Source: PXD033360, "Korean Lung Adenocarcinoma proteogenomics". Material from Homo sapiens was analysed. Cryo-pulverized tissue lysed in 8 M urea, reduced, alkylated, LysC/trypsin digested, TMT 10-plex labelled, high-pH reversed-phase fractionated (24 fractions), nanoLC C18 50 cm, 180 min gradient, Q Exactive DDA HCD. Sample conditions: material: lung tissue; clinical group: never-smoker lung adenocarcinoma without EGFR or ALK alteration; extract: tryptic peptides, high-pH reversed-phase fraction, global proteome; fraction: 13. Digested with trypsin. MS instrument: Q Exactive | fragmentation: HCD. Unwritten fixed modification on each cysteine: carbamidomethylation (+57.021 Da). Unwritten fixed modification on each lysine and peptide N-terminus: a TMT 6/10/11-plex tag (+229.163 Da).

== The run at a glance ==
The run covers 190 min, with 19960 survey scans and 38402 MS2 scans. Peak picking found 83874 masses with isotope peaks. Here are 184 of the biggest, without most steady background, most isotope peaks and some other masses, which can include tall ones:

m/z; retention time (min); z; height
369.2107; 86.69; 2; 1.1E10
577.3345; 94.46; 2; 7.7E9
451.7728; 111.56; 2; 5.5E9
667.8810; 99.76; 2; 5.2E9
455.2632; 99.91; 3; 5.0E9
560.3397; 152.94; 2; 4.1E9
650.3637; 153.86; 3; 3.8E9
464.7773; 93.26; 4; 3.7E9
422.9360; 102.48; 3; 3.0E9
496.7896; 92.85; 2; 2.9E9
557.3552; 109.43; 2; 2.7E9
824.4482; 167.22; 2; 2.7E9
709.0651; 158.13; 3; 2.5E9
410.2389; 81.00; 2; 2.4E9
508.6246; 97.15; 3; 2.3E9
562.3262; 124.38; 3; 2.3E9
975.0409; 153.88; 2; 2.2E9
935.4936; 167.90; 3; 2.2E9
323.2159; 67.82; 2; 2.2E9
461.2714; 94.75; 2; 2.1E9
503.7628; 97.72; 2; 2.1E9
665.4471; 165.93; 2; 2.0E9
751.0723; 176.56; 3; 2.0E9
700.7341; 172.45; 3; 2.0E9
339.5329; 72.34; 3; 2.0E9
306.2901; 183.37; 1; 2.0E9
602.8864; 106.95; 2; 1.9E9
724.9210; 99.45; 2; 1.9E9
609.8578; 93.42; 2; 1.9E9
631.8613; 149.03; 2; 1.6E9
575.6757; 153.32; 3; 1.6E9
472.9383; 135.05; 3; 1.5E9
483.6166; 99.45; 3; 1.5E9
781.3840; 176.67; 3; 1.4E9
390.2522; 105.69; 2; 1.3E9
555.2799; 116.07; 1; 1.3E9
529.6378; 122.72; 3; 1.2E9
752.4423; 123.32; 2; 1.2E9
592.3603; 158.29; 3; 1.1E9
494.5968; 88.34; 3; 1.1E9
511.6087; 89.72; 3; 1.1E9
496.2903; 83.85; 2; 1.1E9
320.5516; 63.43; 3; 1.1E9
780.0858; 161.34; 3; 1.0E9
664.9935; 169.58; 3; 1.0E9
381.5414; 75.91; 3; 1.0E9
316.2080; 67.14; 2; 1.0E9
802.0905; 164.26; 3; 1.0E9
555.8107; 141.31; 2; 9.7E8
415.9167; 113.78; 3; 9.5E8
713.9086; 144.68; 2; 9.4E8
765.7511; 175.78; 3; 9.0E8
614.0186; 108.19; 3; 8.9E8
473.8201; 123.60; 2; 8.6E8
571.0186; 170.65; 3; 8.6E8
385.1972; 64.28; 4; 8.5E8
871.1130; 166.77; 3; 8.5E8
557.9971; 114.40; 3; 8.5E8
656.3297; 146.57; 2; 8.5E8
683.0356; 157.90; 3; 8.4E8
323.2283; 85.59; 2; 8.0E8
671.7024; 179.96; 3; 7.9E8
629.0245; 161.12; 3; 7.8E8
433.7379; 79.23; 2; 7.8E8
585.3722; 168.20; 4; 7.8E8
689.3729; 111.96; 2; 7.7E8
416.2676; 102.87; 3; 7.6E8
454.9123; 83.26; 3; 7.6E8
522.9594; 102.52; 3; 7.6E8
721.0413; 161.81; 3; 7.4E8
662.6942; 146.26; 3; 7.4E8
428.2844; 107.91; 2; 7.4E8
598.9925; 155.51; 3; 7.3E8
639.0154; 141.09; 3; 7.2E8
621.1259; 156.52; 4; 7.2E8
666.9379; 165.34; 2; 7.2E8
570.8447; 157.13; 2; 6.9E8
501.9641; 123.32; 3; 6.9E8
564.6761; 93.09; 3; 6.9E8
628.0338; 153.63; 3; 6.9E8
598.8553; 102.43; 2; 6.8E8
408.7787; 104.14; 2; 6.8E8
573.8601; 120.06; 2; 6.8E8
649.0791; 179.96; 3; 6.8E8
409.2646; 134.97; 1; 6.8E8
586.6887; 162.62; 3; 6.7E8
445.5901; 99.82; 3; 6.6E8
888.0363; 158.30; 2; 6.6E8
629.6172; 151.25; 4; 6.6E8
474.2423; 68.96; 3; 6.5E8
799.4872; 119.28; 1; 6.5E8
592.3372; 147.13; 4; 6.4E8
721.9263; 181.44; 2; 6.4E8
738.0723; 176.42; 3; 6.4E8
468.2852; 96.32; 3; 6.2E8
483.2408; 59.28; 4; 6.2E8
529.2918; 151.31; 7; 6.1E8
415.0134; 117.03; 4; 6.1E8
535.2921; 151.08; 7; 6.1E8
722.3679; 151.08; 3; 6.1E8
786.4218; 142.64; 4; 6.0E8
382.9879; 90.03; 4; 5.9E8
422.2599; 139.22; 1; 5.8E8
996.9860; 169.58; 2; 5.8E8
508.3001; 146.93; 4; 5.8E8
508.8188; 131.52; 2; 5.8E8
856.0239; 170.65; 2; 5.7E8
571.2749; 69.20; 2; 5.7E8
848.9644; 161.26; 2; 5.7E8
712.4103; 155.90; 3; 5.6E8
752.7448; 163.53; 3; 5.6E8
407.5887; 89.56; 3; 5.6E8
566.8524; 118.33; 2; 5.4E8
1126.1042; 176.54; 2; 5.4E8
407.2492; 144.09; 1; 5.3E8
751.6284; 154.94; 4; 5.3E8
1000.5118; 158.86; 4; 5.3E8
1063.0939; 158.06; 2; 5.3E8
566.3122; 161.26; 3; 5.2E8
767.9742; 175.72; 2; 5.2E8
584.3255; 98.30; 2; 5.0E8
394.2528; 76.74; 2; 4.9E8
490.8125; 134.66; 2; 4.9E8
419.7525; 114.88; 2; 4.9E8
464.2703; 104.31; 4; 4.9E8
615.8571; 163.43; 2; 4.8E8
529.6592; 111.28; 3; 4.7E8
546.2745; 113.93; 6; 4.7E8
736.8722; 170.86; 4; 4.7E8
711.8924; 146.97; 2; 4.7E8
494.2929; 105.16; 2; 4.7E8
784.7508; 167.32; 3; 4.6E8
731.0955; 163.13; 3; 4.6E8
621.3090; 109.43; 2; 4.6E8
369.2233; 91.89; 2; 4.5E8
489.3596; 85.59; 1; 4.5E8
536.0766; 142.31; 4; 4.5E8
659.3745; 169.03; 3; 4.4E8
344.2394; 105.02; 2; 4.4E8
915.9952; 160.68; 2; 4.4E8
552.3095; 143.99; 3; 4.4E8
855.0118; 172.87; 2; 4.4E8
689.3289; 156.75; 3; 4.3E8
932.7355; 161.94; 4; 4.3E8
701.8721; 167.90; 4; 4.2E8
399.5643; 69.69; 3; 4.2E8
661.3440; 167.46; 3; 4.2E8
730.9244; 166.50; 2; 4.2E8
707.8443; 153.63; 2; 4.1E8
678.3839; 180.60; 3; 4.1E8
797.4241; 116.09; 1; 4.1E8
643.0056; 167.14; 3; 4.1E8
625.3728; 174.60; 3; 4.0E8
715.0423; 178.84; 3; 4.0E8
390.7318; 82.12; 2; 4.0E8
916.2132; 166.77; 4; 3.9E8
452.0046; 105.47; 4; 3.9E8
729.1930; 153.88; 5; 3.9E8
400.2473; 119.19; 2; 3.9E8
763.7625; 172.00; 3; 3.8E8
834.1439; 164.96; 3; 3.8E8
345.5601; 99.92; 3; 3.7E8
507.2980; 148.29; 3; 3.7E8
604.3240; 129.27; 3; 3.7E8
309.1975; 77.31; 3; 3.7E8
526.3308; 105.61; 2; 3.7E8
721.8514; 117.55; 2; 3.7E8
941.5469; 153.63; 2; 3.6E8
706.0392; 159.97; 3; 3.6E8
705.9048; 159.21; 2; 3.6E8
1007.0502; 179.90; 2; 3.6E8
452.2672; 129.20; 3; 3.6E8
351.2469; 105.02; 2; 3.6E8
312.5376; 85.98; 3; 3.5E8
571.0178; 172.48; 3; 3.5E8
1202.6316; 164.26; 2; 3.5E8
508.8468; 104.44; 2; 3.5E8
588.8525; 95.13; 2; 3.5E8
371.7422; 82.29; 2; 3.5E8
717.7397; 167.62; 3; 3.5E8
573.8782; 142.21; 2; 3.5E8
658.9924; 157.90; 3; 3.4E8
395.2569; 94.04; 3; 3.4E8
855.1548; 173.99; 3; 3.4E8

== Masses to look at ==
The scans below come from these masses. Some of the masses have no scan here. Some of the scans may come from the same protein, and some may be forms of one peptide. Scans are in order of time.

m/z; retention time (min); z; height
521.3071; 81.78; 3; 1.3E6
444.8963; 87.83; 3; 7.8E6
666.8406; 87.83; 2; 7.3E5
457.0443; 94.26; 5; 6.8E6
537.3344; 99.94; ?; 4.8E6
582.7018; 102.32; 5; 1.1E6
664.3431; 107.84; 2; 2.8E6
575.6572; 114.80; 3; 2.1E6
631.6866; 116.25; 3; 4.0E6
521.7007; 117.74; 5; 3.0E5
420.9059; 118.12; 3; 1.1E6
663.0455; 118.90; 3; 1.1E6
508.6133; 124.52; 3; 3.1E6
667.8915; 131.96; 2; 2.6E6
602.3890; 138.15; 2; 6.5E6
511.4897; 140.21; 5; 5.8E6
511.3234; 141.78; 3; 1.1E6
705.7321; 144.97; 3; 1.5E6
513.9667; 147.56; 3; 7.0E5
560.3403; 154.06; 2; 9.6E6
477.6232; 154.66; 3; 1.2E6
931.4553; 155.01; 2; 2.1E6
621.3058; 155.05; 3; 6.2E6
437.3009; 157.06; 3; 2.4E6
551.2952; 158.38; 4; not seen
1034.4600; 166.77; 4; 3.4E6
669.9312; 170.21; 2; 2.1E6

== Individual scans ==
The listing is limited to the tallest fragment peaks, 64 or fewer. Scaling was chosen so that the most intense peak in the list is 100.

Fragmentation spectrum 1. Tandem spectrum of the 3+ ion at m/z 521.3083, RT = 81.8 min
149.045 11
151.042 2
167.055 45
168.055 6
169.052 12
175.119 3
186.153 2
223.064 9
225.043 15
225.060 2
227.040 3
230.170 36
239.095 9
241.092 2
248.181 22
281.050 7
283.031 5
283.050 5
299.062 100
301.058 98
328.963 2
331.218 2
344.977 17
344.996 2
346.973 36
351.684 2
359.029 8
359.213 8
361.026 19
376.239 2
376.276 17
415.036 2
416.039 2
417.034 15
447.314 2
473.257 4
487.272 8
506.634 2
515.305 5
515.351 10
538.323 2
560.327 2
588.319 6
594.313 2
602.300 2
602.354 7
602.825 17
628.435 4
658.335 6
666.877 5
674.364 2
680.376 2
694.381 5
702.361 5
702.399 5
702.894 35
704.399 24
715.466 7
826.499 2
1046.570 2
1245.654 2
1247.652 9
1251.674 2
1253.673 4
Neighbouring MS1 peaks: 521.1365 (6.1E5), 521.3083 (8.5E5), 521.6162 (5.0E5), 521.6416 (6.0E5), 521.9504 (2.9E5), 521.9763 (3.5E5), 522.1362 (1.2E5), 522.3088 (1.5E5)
Possible sequences:
1. EQTNQSLRK (prob. 0.90)
From: G patch domain-containing protein 4 (GPATCH4, Q5T3I0)
Ions assigned: y1 376.276; y7 2+ 538.323; y8 2+ 602.354; b1 359.213; b2 487.272; b3 588.319; b4 702.361; y2-NH3 515.351; y3-NH3 628.435; y4-NH3 715.466; a1 331.218; a3 560.327; a4 674.364; parent-H2O 3+ 515.305; intact tag 230.170

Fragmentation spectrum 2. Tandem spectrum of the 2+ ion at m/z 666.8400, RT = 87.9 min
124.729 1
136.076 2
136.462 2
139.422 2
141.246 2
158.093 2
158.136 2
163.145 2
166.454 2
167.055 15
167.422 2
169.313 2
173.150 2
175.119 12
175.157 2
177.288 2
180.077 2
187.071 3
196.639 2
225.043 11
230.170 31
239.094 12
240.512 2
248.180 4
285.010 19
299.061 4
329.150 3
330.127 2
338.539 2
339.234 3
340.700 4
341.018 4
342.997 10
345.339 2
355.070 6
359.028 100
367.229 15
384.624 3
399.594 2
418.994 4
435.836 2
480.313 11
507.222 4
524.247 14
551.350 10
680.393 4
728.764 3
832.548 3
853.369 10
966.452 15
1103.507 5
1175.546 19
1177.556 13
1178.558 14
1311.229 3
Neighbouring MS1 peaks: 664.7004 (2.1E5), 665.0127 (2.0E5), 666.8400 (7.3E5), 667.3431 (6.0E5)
Possible sequences:
1. HLAEEYGER (prob. 0.99)
From: WD repeat-containing protein 44 (WDR44, Q5JSH3)
Ions assigned: y1 175.119; y4 524.247; y7 853.369; y8 966.452; b1 367.229; b2 480.313; b3 551.350; b4 680.393; b4 2+ 340.700; y1-NH3 158.093; y4-NH3 507.222; a1 339.234; int AEE 330.127; imm(Y) 136.076; intact tag 230.170

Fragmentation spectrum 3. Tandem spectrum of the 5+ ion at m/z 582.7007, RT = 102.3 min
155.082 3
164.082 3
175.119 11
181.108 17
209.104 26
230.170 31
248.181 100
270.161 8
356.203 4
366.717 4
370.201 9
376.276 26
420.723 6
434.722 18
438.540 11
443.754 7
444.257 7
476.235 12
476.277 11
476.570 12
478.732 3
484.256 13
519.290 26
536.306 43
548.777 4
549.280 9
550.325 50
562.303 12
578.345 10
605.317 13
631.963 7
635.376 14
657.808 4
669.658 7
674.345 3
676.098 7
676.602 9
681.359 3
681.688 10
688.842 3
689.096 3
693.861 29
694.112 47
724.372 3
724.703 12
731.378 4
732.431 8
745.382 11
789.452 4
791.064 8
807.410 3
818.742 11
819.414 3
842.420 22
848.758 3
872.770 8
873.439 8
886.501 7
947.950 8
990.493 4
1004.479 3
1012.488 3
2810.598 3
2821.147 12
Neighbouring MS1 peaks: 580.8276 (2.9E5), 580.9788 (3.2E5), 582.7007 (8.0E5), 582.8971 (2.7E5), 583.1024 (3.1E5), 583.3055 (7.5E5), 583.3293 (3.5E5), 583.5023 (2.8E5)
Possible sequences:
1. HATAEEVEEEERDRIPGPVCK (prob. 0.99)
From: Ribosome biogenesis protein BRX1 homolog (BRIX1, Q8TDN6)
Ions assigned: y1 376.276; y2 536.306; y3 635.376; y4 732.431; y4 2+ 366.717; y5 789.452; y6 886.501; y6 2+ 443.754; y8 2+ 578.345; y10 3+ 476.277; y11 3+ 519.290; y12 3+ 562.303; y13 3+ 605.317; y15 3+ 681.359; y16 3+ 724.372; y18 3+ 791.064; b3 2+ 270.161; b5 2+ 370.201; b6 2+ 434.722; b7 2+ 484.256; b8 2+ 548.777; intact tag 230.170; y6 2+ isotope 444.257

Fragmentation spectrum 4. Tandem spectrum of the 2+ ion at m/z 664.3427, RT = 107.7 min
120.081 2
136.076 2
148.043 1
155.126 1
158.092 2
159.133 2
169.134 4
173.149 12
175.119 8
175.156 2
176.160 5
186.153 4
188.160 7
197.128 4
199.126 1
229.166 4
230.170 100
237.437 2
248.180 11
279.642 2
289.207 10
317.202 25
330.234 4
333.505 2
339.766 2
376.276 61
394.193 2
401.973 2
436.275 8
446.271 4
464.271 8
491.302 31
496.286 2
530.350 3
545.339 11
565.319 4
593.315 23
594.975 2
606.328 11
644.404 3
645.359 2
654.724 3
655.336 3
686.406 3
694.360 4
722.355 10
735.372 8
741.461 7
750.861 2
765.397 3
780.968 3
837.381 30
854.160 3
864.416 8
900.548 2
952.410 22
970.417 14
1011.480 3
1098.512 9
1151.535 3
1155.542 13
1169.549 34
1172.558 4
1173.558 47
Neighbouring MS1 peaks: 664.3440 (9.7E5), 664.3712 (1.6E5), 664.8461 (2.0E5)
Possible sequences:
1. SFEEDDK (prob. 0.99)
From: Transmembrane 9 superfamily member 2 (TM9SF2, Q99805)
Ions assigned: y1 376.276; y2 491.302; y3 606.328; y4 735.372; y5 864.416; y6 1011.480; b1 317.202; b2 464.271; b3 593.315; b4 722.355; b5 837.381; b6 952.410; a1 289.207; a2 436.275; a3 565.319; a4 694.360; parent-H2O 2+ 655.336; imm(F) 120.081; intact tag 230.170

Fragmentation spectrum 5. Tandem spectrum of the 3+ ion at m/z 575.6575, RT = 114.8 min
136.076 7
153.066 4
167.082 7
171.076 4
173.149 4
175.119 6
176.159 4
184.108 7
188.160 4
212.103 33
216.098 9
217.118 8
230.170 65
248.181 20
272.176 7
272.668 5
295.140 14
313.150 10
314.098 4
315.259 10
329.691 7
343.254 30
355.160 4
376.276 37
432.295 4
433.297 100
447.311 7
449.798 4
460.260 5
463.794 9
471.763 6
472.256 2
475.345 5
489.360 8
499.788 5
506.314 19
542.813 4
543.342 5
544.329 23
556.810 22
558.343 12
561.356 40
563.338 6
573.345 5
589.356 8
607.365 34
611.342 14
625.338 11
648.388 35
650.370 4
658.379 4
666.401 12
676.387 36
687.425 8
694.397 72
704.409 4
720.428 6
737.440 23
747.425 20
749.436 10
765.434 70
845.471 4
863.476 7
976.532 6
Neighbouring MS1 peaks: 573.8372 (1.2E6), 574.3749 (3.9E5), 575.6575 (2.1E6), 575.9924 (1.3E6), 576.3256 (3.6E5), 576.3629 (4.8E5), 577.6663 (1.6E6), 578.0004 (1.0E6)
Possible sequences:
1. LYTSAPNTSQGK (prob. 0.99)
From: Deoxynucleotidyltransferase terminal-interacting protein 2 (DNTTIP2, Q5QJE6)
Ions assigned: y1 376.276; y2 433.297; y3 561.356; y4 648.388; y5 749.436; y6 863.476; b1 343.254; b2 506.314; b3 607.365; b4 694.397; b5 765.434; b7 976.532; y3-H2O 543.342; y3-NH3 544.329; y3-NH3 2+ 272.668; y6-H2O 845.471; y7-H2O 2+ 471.763; y7-NH3 2+ 472.256; b3-H2O 589.356; b4-H2O 676.387; b5-H2O 747.425; a1 315.259; a4 666.401; a5 737.440; int PN-CO 184.108; int PN 212.103; int NT 216.098; int PNT-H2O 295.140; int PNT 313.150; imm(Y) 136.076; intact tag 230.170

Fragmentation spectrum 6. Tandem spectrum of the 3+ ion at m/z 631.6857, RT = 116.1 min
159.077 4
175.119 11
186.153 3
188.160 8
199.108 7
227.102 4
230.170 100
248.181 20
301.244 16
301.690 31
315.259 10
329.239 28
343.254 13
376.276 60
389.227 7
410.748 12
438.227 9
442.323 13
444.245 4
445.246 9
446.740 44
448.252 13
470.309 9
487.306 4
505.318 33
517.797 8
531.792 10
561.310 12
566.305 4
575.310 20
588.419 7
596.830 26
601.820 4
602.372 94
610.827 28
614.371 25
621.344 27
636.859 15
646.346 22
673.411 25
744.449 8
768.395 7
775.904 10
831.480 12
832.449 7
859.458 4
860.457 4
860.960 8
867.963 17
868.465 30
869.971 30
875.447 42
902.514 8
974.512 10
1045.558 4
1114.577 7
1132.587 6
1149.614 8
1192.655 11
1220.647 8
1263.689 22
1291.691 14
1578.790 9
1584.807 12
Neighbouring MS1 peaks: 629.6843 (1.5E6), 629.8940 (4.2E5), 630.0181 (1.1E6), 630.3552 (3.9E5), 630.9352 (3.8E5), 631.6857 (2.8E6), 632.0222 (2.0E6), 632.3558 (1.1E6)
Possible sequences:
1. LYDRDVASAAPEK (prob. 0.99)
From: Polymerase delta-interacting protein 2 (POLDIP2, Q9Y2S7)
Ions assigned: y1 376.276; y2 505.318; y3 602.372; y3 2+ 301.690; y4 673.411; y5 744.449; y6 831.480; y7 902.514; y10 2+ 636.859; y12 2+ 775.904; b1 343.254; b3 621.344; b4 2+ 389.227; b5 2+ 446.740; b7 2+ 531.792; b8 1149.614; b8 2+ 575.310; b9 1220.647; b9 2+ 610.827; b10 1291.691; b10 2+ 646.346; y2-H2O 487.306; b5-NH3 875.447; b5-NH3 2+ 438.227; b6-NH3 974.512; b7-NH3 1045.558; b8-NH3 1132.587; b8-H2O 2+ 566.305; b9-H2O 2+ 601.820; a1 315.259; a9 1192.655; a10 1263.689; int AS 159.077; int PE-CO 199.108; int PE 227.102; intact tag 230.170

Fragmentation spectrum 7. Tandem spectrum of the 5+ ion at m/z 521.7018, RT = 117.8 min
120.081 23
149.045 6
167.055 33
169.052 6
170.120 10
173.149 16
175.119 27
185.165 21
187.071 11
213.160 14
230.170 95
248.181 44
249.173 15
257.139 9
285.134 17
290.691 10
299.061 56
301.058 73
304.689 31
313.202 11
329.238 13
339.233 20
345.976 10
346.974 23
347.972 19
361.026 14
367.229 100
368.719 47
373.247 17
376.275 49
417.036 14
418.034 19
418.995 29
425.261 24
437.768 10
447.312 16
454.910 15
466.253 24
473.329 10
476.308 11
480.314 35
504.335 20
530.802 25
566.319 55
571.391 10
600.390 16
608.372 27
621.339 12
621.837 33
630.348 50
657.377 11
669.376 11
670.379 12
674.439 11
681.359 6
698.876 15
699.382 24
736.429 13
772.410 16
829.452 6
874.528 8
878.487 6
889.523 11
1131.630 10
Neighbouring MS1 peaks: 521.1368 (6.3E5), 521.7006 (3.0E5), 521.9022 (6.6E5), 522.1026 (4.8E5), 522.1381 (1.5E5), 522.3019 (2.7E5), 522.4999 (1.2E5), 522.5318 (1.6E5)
Possible sequences:
1. HIQQIVLFHQAGEEGGKVR (prob. 0.99)
From: Coiled-coil domain-containing protein 80 (CCDC80, Q76M96)
Ions assigned: y1 175.119; y5 2+ 373.247; y6 874.528; y6 2+ 437.768; y8 2+ 530.802; y9 1131.630; y9 2+ 566.319; y10 2+ 630.348; y11 2+ 698.876; y11 3+ 466.253; y12 2+ 772.410; y14 2+ 878.487; b1 367.229; b2 480.314; b3 608.372; b3 2+ 304.689; b4 736.429; b4 2+ 368.719; b5 2+ 425.261; y10-H2O 2+ 621.339; y10-NH3 2+ 621.837; a1 339.233; int IV-CO 185.165; int GE 187.071; int IV 213.160; int FH-CO 257.139; int FH 285.134; imm(F) 120.081; intact tag 230.170; y11 2+ isotope 699.382

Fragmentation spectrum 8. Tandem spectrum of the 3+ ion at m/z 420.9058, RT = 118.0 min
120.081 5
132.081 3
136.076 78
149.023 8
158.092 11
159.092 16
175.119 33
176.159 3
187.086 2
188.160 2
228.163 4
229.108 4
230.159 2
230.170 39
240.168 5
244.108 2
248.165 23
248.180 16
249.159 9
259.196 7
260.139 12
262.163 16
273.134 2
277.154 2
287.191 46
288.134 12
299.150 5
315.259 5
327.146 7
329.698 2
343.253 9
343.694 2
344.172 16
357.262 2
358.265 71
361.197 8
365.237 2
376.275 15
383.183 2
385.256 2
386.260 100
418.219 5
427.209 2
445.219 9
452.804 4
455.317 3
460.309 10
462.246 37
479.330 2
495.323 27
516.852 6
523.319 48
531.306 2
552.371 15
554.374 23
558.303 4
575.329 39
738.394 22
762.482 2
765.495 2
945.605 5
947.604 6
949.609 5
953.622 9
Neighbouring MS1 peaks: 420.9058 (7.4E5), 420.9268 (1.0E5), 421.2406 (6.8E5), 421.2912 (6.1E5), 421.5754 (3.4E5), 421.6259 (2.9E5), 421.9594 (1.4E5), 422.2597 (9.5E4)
Possible sequences:
1. GVHYITWR (prob. 0.99)
From: EGF domain-specific O-linked N-acetylglucosamine transferase (EOGT, Q5NDL2)
Ions assigned: y1 175.119; y2 361.197; y3 462.246; y4 575.329; y5 738.394; b1 287.191; b2 386.260; b3 523.319; b3 2+ 262.163; b4 2+ 343.694; y1-NH3 158.092; y2-NH3 344.172; y3-NH3 445.219; y4-NH3 558.303; a1 259.196; a2 358.265; a3 495.323; int YI-CO 249.159; int TW-CO 260.139; int YI 277.154; int TW 288.134; imm(Y) 136.076; imm(W) 159.092; intact tag 230.170

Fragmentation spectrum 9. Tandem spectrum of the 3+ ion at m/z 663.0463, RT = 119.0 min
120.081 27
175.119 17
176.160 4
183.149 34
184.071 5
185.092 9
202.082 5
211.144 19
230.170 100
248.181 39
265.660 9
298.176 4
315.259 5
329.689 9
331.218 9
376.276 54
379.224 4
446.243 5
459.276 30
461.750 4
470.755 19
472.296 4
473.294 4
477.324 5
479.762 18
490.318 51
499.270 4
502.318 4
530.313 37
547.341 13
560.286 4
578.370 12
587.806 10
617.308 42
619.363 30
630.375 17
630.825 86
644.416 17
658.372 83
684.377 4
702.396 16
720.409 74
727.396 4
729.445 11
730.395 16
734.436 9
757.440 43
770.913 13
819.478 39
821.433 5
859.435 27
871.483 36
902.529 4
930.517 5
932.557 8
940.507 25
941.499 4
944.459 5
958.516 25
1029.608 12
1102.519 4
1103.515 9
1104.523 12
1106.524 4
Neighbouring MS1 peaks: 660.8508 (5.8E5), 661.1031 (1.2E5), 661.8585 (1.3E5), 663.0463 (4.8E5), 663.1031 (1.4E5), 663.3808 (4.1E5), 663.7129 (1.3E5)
Possible sequences:
1. TQAQVNSPIVTENK (prob. 0.99)
From: Rho GTPase-activating protein 32 (ARHGAP32, A7KAX9)
Ions assigned: y1 376.276; y2 490.318; y3 619.363; y4 720.409; y5 819.478; y6 932.557; y7 1029.608; b1 331.218; b2 459.276; b3 530.313; b4 658.372; b5 757.440; b6 871.483; b7 958.516; y2-NH3 473.294; y4-H2O 702.396; b7-H2O 940.507; a3 502.318; a4 630.375; a5 729.445; a7 930.517; int PI-CO 183.149; int NS-H2O 184.071; int SP 185.092; int NS 202.082; int PI 211.144; int SPI 298.176; intact tag 230.170

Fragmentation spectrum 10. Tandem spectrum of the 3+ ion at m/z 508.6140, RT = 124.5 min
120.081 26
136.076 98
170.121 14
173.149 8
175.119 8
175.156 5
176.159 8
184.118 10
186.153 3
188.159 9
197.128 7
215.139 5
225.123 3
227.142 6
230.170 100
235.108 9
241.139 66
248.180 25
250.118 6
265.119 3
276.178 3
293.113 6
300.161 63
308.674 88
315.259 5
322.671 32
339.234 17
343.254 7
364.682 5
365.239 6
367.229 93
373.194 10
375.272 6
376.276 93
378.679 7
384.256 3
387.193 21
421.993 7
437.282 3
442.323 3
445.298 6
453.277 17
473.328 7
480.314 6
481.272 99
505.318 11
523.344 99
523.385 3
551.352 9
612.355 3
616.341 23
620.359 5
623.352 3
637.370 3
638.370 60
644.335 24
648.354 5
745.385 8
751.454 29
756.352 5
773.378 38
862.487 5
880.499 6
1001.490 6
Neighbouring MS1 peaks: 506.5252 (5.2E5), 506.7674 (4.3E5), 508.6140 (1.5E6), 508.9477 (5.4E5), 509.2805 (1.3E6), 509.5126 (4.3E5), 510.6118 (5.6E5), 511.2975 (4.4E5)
Possible sequences:
1. HNYELDFK (prob. 0.99)
From: Protein mono-ADP-ribosyltransferase PARP12 (PARP12, Q9H0J9)
Ions assigned: y1 376.276; y2 523.344; y3 638.370; y4 751.454; y5 880.499; b1 367.229; b1 2+ 184.118; b2 481.272; b2 2+ 241.139; b3 644.335; b3 2+ 322.671; b4 773.378; b4 2+ 387.193; b6 1001.490; y3-H2O 620.359; y5-H2O 862.487; b4-NH3 756.352; b4-NH3 2+ 378.679; a1 339.234; a2 453.277; a3 616.341; a4 745.385; int YE-CO 265.119; int YE 293.113; imm(F) 120.081; imm(Y) 136.076; intact tag 230.170

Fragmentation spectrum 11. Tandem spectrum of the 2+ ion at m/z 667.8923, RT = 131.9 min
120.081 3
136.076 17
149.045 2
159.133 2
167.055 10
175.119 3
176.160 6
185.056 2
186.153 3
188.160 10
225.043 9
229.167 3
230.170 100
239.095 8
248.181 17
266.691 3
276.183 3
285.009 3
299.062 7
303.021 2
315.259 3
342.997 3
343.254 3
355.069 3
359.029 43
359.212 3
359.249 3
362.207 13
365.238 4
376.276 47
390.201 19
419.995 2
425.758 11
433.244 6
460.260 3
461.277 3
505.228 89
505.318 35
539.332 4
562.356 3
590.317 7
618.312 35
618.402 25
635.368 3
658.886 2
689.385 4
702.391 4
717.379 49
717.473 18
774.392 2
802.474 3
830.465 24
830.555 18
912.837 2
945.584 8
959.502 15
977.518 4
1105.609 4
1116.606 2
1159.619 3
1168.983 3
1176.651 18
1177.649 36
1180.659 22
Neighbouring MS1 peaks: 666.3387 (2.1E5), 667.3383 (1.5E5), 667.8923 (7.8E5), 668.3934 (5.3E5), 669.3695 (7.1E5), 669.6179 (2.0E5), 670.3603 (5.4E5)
Possible sequences:
1. CDIVIEK (prob. 0.99)
From: EGF domain-specific O-linked N-acetylglucosamine transferase (EOGT, Q5NDL2)
Ions assigned: y1 376.276; y2 505.318; y3 618.402; y4 717.473; y5 830.555; y6 945.584; b1 390.201; b2 505.228; b3 618.312; b4 717.379; b5 830.465; b6 959.502; y1-NH3 359.249; a1 362.207; a3 590.317; a4 689.385; a5 802.474; parent-H2O 2+ 658.886; intact tag 230.170

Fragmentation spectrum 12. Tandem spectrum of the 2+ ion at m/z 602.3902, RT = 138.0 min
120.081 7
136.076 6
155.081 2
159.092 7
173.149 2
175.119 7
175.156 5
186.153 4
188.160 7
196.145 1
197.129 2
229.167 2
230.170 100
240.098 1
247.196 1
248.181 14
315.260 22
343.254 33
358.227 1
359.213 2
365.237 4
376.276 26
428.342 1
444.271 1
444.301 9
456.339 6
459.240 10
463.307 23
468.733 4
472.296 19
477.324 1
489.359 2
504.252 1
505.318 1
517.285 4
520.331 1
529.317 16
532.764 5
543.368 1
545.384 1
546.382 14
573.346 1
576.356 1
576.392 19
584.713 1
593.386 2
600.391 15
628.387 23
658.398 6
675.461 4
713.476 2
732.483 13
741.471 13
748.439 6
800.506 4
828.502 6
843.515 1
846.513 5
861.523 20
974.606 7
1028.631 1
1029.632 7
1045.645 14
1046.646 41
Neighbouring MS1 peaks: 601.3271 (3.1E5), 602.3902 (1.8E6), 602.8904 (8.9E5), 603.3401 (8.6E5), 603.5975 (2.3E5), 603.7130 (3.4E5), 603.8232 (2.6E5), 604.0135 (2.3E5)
Possible sequences:
1. LEGVISK (prob. 0.45)
2. IEGVISK (prob. 0.45)
3. LEGVLSK (prob. 0.05)
The I/L forms fit the peaks equally well.
From: Copper-transporting ATPase 1 (ATP7A, Q04656) (or a close relative)
Ions assigned (best match): y1 376.276; y2 463.307; y3 576.392; y4 675.461; y5 732.483; y6 861.523; b1 343.254; b2 472.296; b3 529.317; b4 628.387; b5 741.471; b6 828.502; y5-NH3 2+ 358.227; y6-H2O 843.515; a1 315.260; a2 444.301; a4 600.391; a5 713.476; a6 800.506; parent-H2O 2+ 593.386; intact tag 230.170

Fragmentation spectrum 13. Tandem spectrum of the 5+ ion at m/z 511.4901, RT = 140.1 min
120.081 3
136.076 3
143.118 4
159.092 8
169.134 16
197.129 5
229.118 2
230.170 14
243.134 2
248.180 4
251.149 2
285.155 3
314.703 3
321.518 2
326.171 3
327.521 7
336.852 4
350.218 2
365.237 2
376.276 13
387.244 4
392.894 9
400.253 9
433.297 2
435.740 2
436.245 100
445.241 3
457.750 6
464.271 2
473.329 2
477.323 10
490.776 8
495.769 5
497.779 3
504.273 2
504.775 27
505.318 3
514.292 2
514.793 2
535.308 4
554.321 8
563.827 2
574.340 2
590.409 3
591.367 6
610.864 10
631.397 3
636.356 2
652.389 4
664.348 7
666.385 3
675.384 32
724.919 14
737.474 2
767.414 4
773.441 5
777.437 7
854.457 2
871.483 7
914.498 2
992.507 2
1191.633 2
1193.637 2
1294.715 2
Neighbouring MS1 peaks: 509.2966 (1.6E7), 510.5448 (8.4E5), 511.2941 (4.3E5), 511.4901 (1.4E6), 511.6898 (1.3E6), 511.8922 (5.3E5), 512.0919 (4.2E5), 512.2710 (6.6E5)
Possible sequences:
1. RLEAGDHPVELLARDFEK (prob. 0.99)
From: SPARC (SPARC, P09486)
Ions assigned: y1 376.276; y2 505.318; y3 652.389; y4 767.414; y6 2+ 497.779; y7 2+ 554.321; y8 2+ 610.864; y9 2+ 675.384; y10 2+ 724.919; y11 2+ 773.441; b3 2+ 314.703; b4 2+ 350.218; b6 871.483; b6 2+ 436.245; b7 2+ 504.775; b7 3+ 336.852; b10 3+ 445.241; y9-H2O 2+ 666.385; b6-NH3 854.457; b7-H2O 2+ 495.769; int PV-CO 169.134; int PV 197.129; int VE 229.118; int LE 243.134; int PVE 326.171; imm(F) 120.081; intact tag 230.170

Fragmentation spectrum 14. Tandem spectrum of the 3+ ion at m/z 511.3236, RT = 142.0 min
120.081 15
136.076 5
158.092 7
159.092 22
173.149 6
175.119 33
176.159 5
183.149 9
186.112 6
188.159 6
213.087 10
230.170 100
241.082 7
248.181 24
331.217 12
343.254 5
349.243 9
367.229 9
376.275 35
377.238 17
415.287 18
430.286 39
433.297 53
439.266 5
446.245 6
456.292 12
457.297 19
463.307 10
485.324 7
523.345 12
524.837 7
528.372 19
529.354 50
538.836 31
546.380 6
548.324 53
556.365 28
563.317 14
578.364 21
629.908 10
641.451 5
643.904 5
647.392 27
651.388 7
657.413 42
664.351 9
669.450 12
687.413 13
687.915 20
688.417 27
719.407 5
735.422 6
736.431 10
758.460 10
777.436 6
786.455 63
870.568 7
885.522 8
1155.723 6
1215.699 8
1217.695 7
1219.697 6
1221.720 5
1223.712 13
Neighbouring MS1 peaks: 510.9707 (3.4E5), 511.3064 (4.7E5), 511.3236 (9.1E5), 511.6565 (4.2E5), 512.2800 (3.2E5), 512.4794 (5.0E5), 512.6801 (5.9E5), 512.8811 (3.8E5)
Possible sequences:
1. FWVGKPIAR (prob. 0.99)
From: Tripartite motif-containing protein 26 (TRIM26, Q12899)
Ions assigned: y1 175.119; y4 456.292; y6 870.568; y7 2+ 485.324; y8 1155.723; y8 2+ 578.364; b1 377.238; b2 563.317; b4 719.407; b5 2+ 538.836; b7 2+ 643.904; y1-NH3 158.092; y4-NH3 439.266; a1 349.243; imm(F) 120.081; imm(W) 159.092; intact tag 230.170
Probably co-isolated: TVVQEVVDGK, 3+, precursor 511.31. Ions: y1 376.275; b2 430.286; y2 433.297; b3 529.354; y3 548.324; y4 647.392; b4 657.413; b5 786.455; b6 885.522

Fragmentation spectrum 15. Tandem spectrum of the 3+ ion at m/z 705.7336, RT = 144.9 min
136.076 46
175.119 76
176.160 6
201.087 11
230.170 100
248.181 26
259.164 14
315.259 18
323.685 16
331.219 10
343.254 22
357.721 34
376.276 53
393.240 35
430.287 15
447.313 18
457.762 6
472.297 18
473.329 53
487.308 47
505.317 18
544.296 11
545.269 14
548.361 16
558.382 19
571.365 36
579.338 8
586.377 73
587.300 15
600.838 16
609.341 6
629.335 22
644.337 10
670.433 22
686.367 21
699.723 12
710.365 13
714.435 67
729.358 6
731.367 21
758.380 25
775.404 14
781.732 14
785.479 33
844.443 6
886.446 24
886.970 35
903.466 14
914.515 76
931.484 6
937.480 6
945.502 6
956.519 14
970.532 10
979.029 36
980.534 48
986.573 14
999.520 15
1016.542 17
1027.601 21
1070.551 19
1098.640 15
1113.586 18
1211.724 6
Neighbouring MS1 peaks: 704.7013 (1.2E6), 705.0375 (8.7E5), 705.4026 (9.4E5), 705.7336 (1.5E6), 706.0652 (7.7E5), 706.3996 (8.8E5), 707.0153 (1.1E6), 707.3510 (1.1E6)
Possible sequences:
1. LSGVQAELALQEESVRR picked at isotope +1 (prob. 0.99)
From: Rootletin (CROCC, Q5TZA2)
Ions assigned: y1 175.119; y2 331.219; y4 2+ 259.164; y5 2+ 323.685; y6 775.404; y7 903.466; y8 1016.542; y9 2+ 544.296; y10 2+ 600.838; b1 343.254; b2 430.287; b3 487.308; b4 586.377; b5 714.435; b6 785.479; b7 914.515; b8 1027.601; b9 1098.640; b10 1211.724; b16 2+ 970.532; y5-NH3 629.335; y6-NH3 758.380; y7-NH3 886.446; y8-NH3 999.520; y9-NH3 1070.551; a1 315.259; a4 558.382; parent-NH3 3+ 699.723; int AE 201.087; intact tag 230.170

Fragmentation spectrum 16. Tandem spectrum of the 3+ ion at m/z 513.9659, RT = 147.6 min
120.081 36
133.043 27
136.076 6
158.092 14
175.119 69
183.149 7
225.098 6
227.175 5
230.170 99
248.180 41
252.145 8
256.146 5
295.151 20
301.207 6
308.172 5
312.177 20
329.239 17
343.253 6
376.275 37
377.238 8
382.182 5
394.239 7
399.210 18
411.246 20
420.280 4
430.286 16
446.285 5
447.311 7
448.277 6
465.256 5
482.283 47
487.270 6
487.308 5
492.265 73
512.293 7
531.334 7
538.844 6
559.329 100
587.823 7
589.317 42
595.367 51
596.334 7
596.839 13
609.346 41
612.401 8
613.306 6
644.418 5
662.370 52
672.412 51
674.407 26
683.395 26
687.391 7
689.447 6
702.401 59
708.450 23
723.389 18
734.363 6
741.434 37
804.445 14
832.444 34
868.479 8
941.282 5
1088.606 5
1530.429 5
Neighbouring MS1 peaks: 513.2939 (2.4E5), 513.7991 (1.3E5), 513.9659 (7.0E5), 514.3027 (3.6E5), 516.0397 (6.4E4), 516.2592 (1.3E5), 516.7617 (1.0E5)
Possible sequences:
1. VTELCLLAVHR (prob. 0.99)
From: Three-prime repair exonuclease 1 (TREX1, Q9NSU2)
Ions assigned: y1 175.119; y2 312.177; y3 411.246; y4 482.283; y5 595.367; y6 708.450; y7 868.479; b1 329.239; b2 430.286; b3 559.329; b4 672.412; b5 832.444; b10 2+ 683.395; y1-NH3 158.092; y2-NH3 295.151; y4-NH3 465.256; a3 531.334; a4 644.418; a5 804.445; int AVH 308.172; imm(C(cam)) 133.043; intact tag 230.170

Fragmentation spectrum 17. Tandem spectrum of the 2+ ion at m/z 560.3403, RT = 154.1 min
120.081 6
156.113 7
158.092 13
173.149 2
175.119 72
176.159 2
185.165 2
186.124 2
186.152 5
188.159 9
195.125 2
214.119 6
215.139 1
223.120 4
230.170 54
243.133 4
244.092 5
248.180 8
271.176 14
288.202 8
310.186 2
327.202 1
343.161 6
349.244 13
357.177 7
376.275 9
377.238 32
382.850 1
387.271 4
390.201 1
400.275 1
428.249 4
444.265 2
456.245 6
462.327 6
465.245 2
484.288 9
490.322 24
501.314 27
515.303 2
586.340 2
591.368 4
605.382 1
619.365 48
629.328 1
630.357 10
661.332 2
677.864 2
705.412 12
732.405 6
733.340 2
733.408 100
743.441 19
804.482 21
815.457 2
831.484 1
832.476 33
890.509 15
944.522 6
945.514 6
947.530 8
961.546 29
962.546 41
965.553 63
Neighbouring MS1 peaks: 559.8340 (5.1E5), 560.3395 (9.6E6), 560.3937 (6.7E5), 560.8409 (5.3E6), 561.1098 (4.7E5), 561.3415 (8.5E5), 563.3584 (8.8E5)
Possible sequences:
1. FLENVIR (prob. 0.99)
From: Histone H4 (H4C1, P62805)
Ions assigned: y1 175.119; y2 288.202; y3 387.271; y4 501.314; y5 630.357; y6 743.441; b1 377.238; b2 490.322; b3 619.365; b4 733.408; b5 832.476; y1-NH3 158.092; y2-NH3 271.176; y4-NH3 484.288; b5-NH3 815.457; a1 349.244; a2 462.327; a3 591.368; a4 705.412; a5 804.482; int NV-CO 186.124; int NV 214.119; int LE-CO 215.139; int LE 243.133; int EN 244.092; int NVI 327.202; int ENV 343.161; int LEN 357.177; int LENV 456.245; imm(F) 120.081; intact tag 230.170

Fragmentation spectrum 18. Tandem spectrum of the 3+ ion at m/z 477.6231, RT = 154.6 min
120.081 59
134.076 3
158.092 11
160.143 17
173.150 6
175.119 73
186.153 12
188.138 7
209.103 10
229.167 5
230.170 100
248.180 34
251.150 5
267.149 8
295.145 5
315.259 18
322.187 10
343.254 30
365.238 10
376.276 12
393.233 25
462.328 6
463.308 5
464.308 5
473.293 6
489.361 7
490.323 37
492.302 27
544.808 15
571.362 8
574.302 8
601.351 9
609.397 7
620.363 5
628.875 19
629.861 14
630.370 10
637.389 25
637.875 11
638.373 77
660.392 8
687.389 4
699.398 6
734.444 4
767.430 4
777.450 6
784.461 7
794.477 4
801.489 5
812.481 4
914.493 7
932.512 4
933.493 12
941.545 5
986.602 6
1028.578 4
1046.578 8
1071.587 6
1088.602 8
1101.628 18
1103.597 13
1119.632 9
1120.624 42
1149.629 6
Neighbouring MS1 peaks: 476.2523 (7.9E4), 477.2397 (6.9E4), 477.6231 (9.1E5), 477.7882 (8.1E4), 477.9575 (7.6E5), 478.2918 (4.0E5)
Possible sequences:
1. IFFFKDR (prob. 0.99)
From: Macrophage metalloelastase (MMP12, P39900) (or a close relative)
Ions assigned: y1 175.119; y4 794.477; y5 941.545; y6 1088.602; y6 2+ 544.808; b1 343.254; b2 490.323; b3 637.389; b4 784.461; b5 2+ 571.362; b6 2+ 628.875; y1-NH3 158.092; y3-NH3 630.370; y4-NH3 777.450; y6-NH3 1071.587; b6-NH3 2+ 620.363; a1 315.259; a2 462.328; a3 609.397; int FFKD 767.430; imm(F) 120.081; intact tag 230.170

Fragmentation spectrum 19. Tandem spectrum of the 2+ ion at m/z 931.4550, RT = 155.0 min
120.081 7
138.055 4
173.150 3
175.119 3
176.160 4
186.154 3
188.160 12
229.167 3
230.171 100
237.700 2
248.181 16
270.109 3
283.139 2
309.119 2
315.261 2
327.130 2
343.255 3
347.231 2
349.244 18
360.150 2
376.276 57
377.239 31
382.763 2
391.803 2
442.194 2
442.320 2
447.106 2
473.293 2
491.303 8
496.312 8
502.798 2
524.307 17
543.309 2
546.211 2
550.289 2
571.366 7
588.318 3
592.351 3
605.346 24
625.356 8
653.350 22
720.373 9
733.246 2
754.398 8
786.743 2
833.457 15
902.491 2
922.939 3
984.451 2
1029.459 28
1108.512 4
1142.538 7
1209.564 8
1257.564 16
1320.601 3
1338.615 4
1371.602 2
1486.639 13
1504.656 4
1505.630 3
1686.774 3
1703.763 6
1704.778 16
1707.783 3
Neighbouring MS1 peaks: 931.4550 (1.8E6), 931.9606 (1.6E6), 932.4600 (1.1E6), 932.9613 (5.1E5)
Possible sequences:
1. FFETCDLDNDK (prob. 0.99)
From: SPARC (SPARC, P09486)
Ions assigned: y1 376.276; y2 491.303; y3 605.346; y4 720.373; y5 833.457; y7 1108.512; y8 1209.564; y9 1338.615; b1 377.239; b2 524.307; b3 653.350; b4 754.398; b6 1029.459; b7 1142.538; b8 1257.564; b9 1371.602; b10 1486.639; y2-H2O 473.293; y3-NH3 588.318; y9-H2O 1320.601; a1 349.244; a2 496.312; a3 625.356; parent-NH3 2+ 922.939; imm(F) 120.081; intact tag 230.171

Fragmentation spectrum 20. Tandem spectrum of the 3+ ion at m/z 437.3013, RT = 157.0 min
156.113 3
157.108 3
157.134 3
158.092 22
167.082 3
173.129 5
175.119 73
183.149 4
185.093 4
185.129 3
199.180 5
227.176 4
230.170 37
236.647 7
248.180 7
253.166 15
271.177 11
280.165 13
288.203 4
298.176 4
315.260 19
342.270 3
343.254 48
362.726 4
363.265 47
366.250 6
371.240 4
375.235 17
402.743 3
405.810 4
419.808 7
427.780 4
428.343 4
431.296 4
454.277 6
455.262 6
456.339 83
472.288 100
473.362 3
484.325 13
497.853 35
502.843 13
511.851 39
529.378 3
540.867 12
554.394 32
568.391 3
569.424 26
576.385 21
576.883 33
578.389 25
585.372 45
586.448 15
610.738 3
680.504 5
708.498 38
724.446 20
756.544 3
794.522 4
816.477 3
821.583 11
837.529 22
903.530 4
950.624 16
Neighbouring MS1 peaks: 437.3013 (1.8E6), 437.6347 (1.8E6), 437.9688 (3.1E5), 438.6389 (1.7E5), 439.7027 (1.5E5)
Possible sequences:
1. LLLRLPSLR (prob. 0.99)
From: COUP transcription factor 2 (NR2F2, P24468) (or a close relative)
Ions assigned: y1 175.119; y2 288.203; y3 375.235; y4 472.288; y4 2+ 236.647; y5 585.372; y6 2+ 371.240; y7 2+ 427.780; y8 2+ 484.325; b1 343.254; b2 456.339; b3 569.424; b4 2+ 363.265; b5 2+ 419.808; b7 2+ 511.851; b8 2+ 568.391; y1-H2O 157.108; y1-NH3 158.092; y2-NH3 271.177; y4-H2O 454.277; y4-NH3 455.262; y6-NH3 724.446; y6-NH3 2+ 362.726; y7-NH3 837.529; b4-NH3 708.498; b5-NH3 821.583; b7-H2O 2+ 502.843; a1 315.260; a2 428.343; parent-H2O 3+ 431.296; int PS-H2O 167.082; int PS 185.093; int LL-CO 199.180; int LL 227.176; int LPS-H2O 280.165; int LPS 298.176; intact tag 230.170

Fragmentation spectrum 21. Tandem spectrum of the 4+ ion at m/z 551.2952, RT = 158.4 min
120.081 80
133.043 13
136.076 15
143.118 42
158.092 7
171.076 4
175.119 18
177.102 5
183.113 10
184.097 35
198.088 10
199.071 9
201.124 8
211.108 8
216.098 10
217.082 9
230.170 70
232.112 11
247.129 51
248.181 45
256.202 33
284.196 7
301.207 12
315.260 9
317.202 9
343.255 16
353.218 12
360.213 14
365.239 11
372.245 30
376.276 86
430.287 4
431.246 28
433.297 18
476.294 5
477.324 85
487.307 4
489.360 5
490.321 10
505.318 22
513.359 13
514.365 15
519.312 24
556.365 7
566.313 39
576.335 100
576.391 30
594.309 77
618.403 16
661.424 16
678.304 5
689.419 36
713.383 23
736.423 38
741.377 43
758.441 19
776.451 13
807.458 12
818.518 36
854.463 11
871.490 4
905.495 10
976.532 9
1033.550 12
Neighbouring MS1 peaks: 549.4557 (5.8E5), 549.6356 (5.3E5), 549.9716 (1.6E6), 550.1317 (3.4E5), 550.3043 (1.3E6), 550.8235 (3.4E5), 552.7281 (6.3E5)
Possible sequences:
1. AAFGLSEAGFNTACVTK (prob. 0.99)
From: Succinate dehydrogenase [ubiquinone] flavoprotein subunit, mitochondrial (SDHA, P31040)
Ions assigned: y1 376.276; y2 477.324; y3 576.391; y4 736.423; y5 807.458; b1 301.207; b2 372.245; b3 519.312; b4 576.335; b5 689.419; b6 776.451; b7 905.495; b8 976.532; b9 1033.550; b6-H2O 758.441; a5 661.424; int LS-H2O 183.113; int NT-H2O 198.088; int SE-H2O 199.071; int LS 201.124; int NT 216.098; int SE 217.082; imm(F) 120.081; imm(C(cam)) 133.043; intact tag 230.170

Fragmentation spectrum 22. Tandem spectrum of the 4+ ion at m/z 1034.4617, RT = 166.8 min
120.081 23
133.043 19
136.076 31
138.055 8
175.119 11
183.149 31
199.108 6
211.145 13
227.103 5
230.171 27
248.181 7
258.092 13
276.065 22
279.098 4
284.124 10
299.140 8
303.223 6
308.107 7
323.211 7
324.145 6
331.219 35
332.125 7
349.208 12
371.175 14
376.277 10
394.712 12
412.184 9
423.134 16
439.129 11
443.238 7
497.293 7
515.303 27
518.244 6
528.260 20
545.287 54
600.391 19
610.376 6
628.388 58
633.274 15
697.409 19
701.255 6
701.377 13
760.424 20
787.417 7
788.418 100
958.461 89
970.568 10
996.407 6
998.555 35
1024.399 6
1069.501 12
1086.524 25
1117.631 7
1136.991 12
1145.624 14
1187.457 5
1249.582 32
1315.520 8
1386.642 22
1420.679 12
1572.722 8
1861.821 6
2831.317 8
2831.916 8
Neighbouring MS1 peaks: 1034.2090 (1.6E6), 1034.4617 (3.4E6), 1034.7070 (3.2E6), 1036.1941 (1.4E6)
Possible sequences: no peptide assigned

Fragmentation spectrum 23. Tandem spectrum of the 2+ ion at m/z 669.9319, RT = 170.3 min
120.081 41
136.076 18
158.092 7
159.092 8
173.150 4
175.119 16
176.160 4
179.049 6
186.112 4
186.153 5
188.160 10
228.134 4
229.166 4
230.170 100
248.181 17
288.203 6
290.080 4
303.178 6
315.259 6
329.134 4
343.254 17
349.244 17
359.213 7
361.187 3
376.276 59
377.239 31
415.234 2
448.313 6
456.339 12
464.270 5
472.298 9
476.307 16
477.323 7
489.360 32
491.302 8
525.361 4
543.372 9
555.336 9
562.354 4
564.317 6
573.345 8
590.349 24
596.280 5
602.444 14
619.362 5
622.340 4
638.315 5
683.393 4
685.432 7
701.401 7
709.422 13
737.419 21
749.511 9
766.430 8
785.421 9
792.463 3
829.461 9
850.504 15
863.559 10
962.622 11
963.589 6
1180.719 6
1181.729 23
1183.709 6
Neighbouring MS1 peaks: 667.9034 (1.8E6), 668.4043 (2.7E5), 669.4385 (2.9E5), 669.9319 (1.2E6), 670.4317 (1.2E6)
Possible sequences:
1. FVNFILK (prob. 0.99)
From: Single Ig IL-1-related receptor (SIGIRR, Q6IA17)
Ions assigned: y1 376.276; y2 489.360; y3 602.444; y4 749.511; y5 863.559; y6 962.622; b1 377.239; b2 476.307; b3 590.349; b4 737.419; b5 850.504; b6 963.589; a1 349.244; a2 448.313; a3 562.354; a4 709.422; int VNF 361.187; imm(F) 120.081; intact tag 230.170

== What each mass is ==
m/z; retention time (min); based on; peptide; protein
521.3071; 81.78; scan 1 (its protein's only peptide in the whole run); EQTNQSLRK; GPATCH4 (rests on one peptide)
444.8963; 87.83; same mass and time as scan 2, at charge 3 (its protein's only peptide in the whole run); HLAEEYGER; WDR44 (rests on one peptide)
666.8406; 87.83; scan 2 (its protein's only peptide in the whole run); HLAEEYGER; WDR44 (rests on one peptide)
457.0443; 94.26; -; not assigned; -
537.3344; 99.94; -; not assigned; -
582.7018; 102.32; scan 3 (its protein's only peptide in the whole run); HATAEEVEEEERDRIPGPVCK; BRIX1 (rests on one peptide)
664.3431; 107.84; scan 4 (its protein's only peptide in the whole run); SFEEDDK; TM9SF2 (rests on one peptide)
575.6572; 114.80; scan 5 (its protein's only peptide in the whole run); LYTSAPNTSQGK; DNTTIP2 (rests on one peptide)
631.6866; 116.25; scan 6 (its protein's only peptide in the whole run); LYDRDVASAAPEK; POLDIP2 (rests on one peptide)
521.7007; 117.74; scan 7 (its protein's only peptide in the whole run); HIQQIVLFHQAGEEGGKVR; CCDC80 (rests on one peptide)
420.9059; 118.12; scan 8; GVHYITWR; EOGT
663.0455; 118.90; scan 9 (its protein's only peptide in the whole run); TQAQVNSPIVTENK; ARHGAP32 (rests on one peptide)
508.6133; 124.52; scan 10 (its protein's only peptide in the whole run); HNYELDFK; PARP12 (rests on one peptide)
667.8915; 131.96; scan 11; CDIVIEK; EOGT
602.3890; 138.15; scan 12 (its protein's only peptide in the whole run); LEGVISK (I or L uncertain); ATP7A (or a close relative) (rests on one peptide)
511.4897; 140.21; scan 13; RLEAGDHPVELLARDFEK; SPARC
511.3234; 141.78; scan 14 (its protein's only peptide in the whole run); FWVGKPIAR; TRIM26 (rests on one peptide)
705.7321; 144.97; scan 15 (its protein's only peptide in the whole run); LSGVQAELALQEESVRR picked at isotope +1; CROCC (rests on one peptide)
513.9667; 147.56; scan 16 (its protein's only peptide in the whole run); VTELCLLAVHR; TREX1 (rests on one peptide)
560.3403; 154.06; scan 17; FLENVIR; H4C1
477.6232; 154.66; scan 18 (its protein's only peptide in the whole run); IFFFKDR; MMP12 (or a close relative) (rests on one peptide)
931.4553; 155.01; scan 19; FFETCDLDNDK; SPARC
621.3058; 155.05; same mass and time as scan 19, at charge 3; FFETCDLDNDK; SPARC
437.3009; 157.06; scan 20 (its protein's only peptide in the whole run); LLLRLPSLR; NR2F2 (or a close relative) (rests on one peptide)
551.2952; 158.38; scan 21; AAFGLSEAGFNTACVTK; SDHA
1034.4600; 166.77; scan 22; not assigned; -
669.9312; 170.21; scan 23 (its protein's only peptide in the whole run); FVNFILK; SIGIRR (rests on one peptide)

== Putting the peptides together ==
- Scans 8 and 11: 2 peptides of EGF domain-specific O-linked N-acetylglucosamine transferase (EOGT, Q5NDL2). These scans cover residues 227-233 and 462-469 of its 527 residues.
- Scans 13 and 19: 2 peptides of SPARC (SPARC, P09486). These scans cover residues 205-222 and 269-279 of its 303 residues.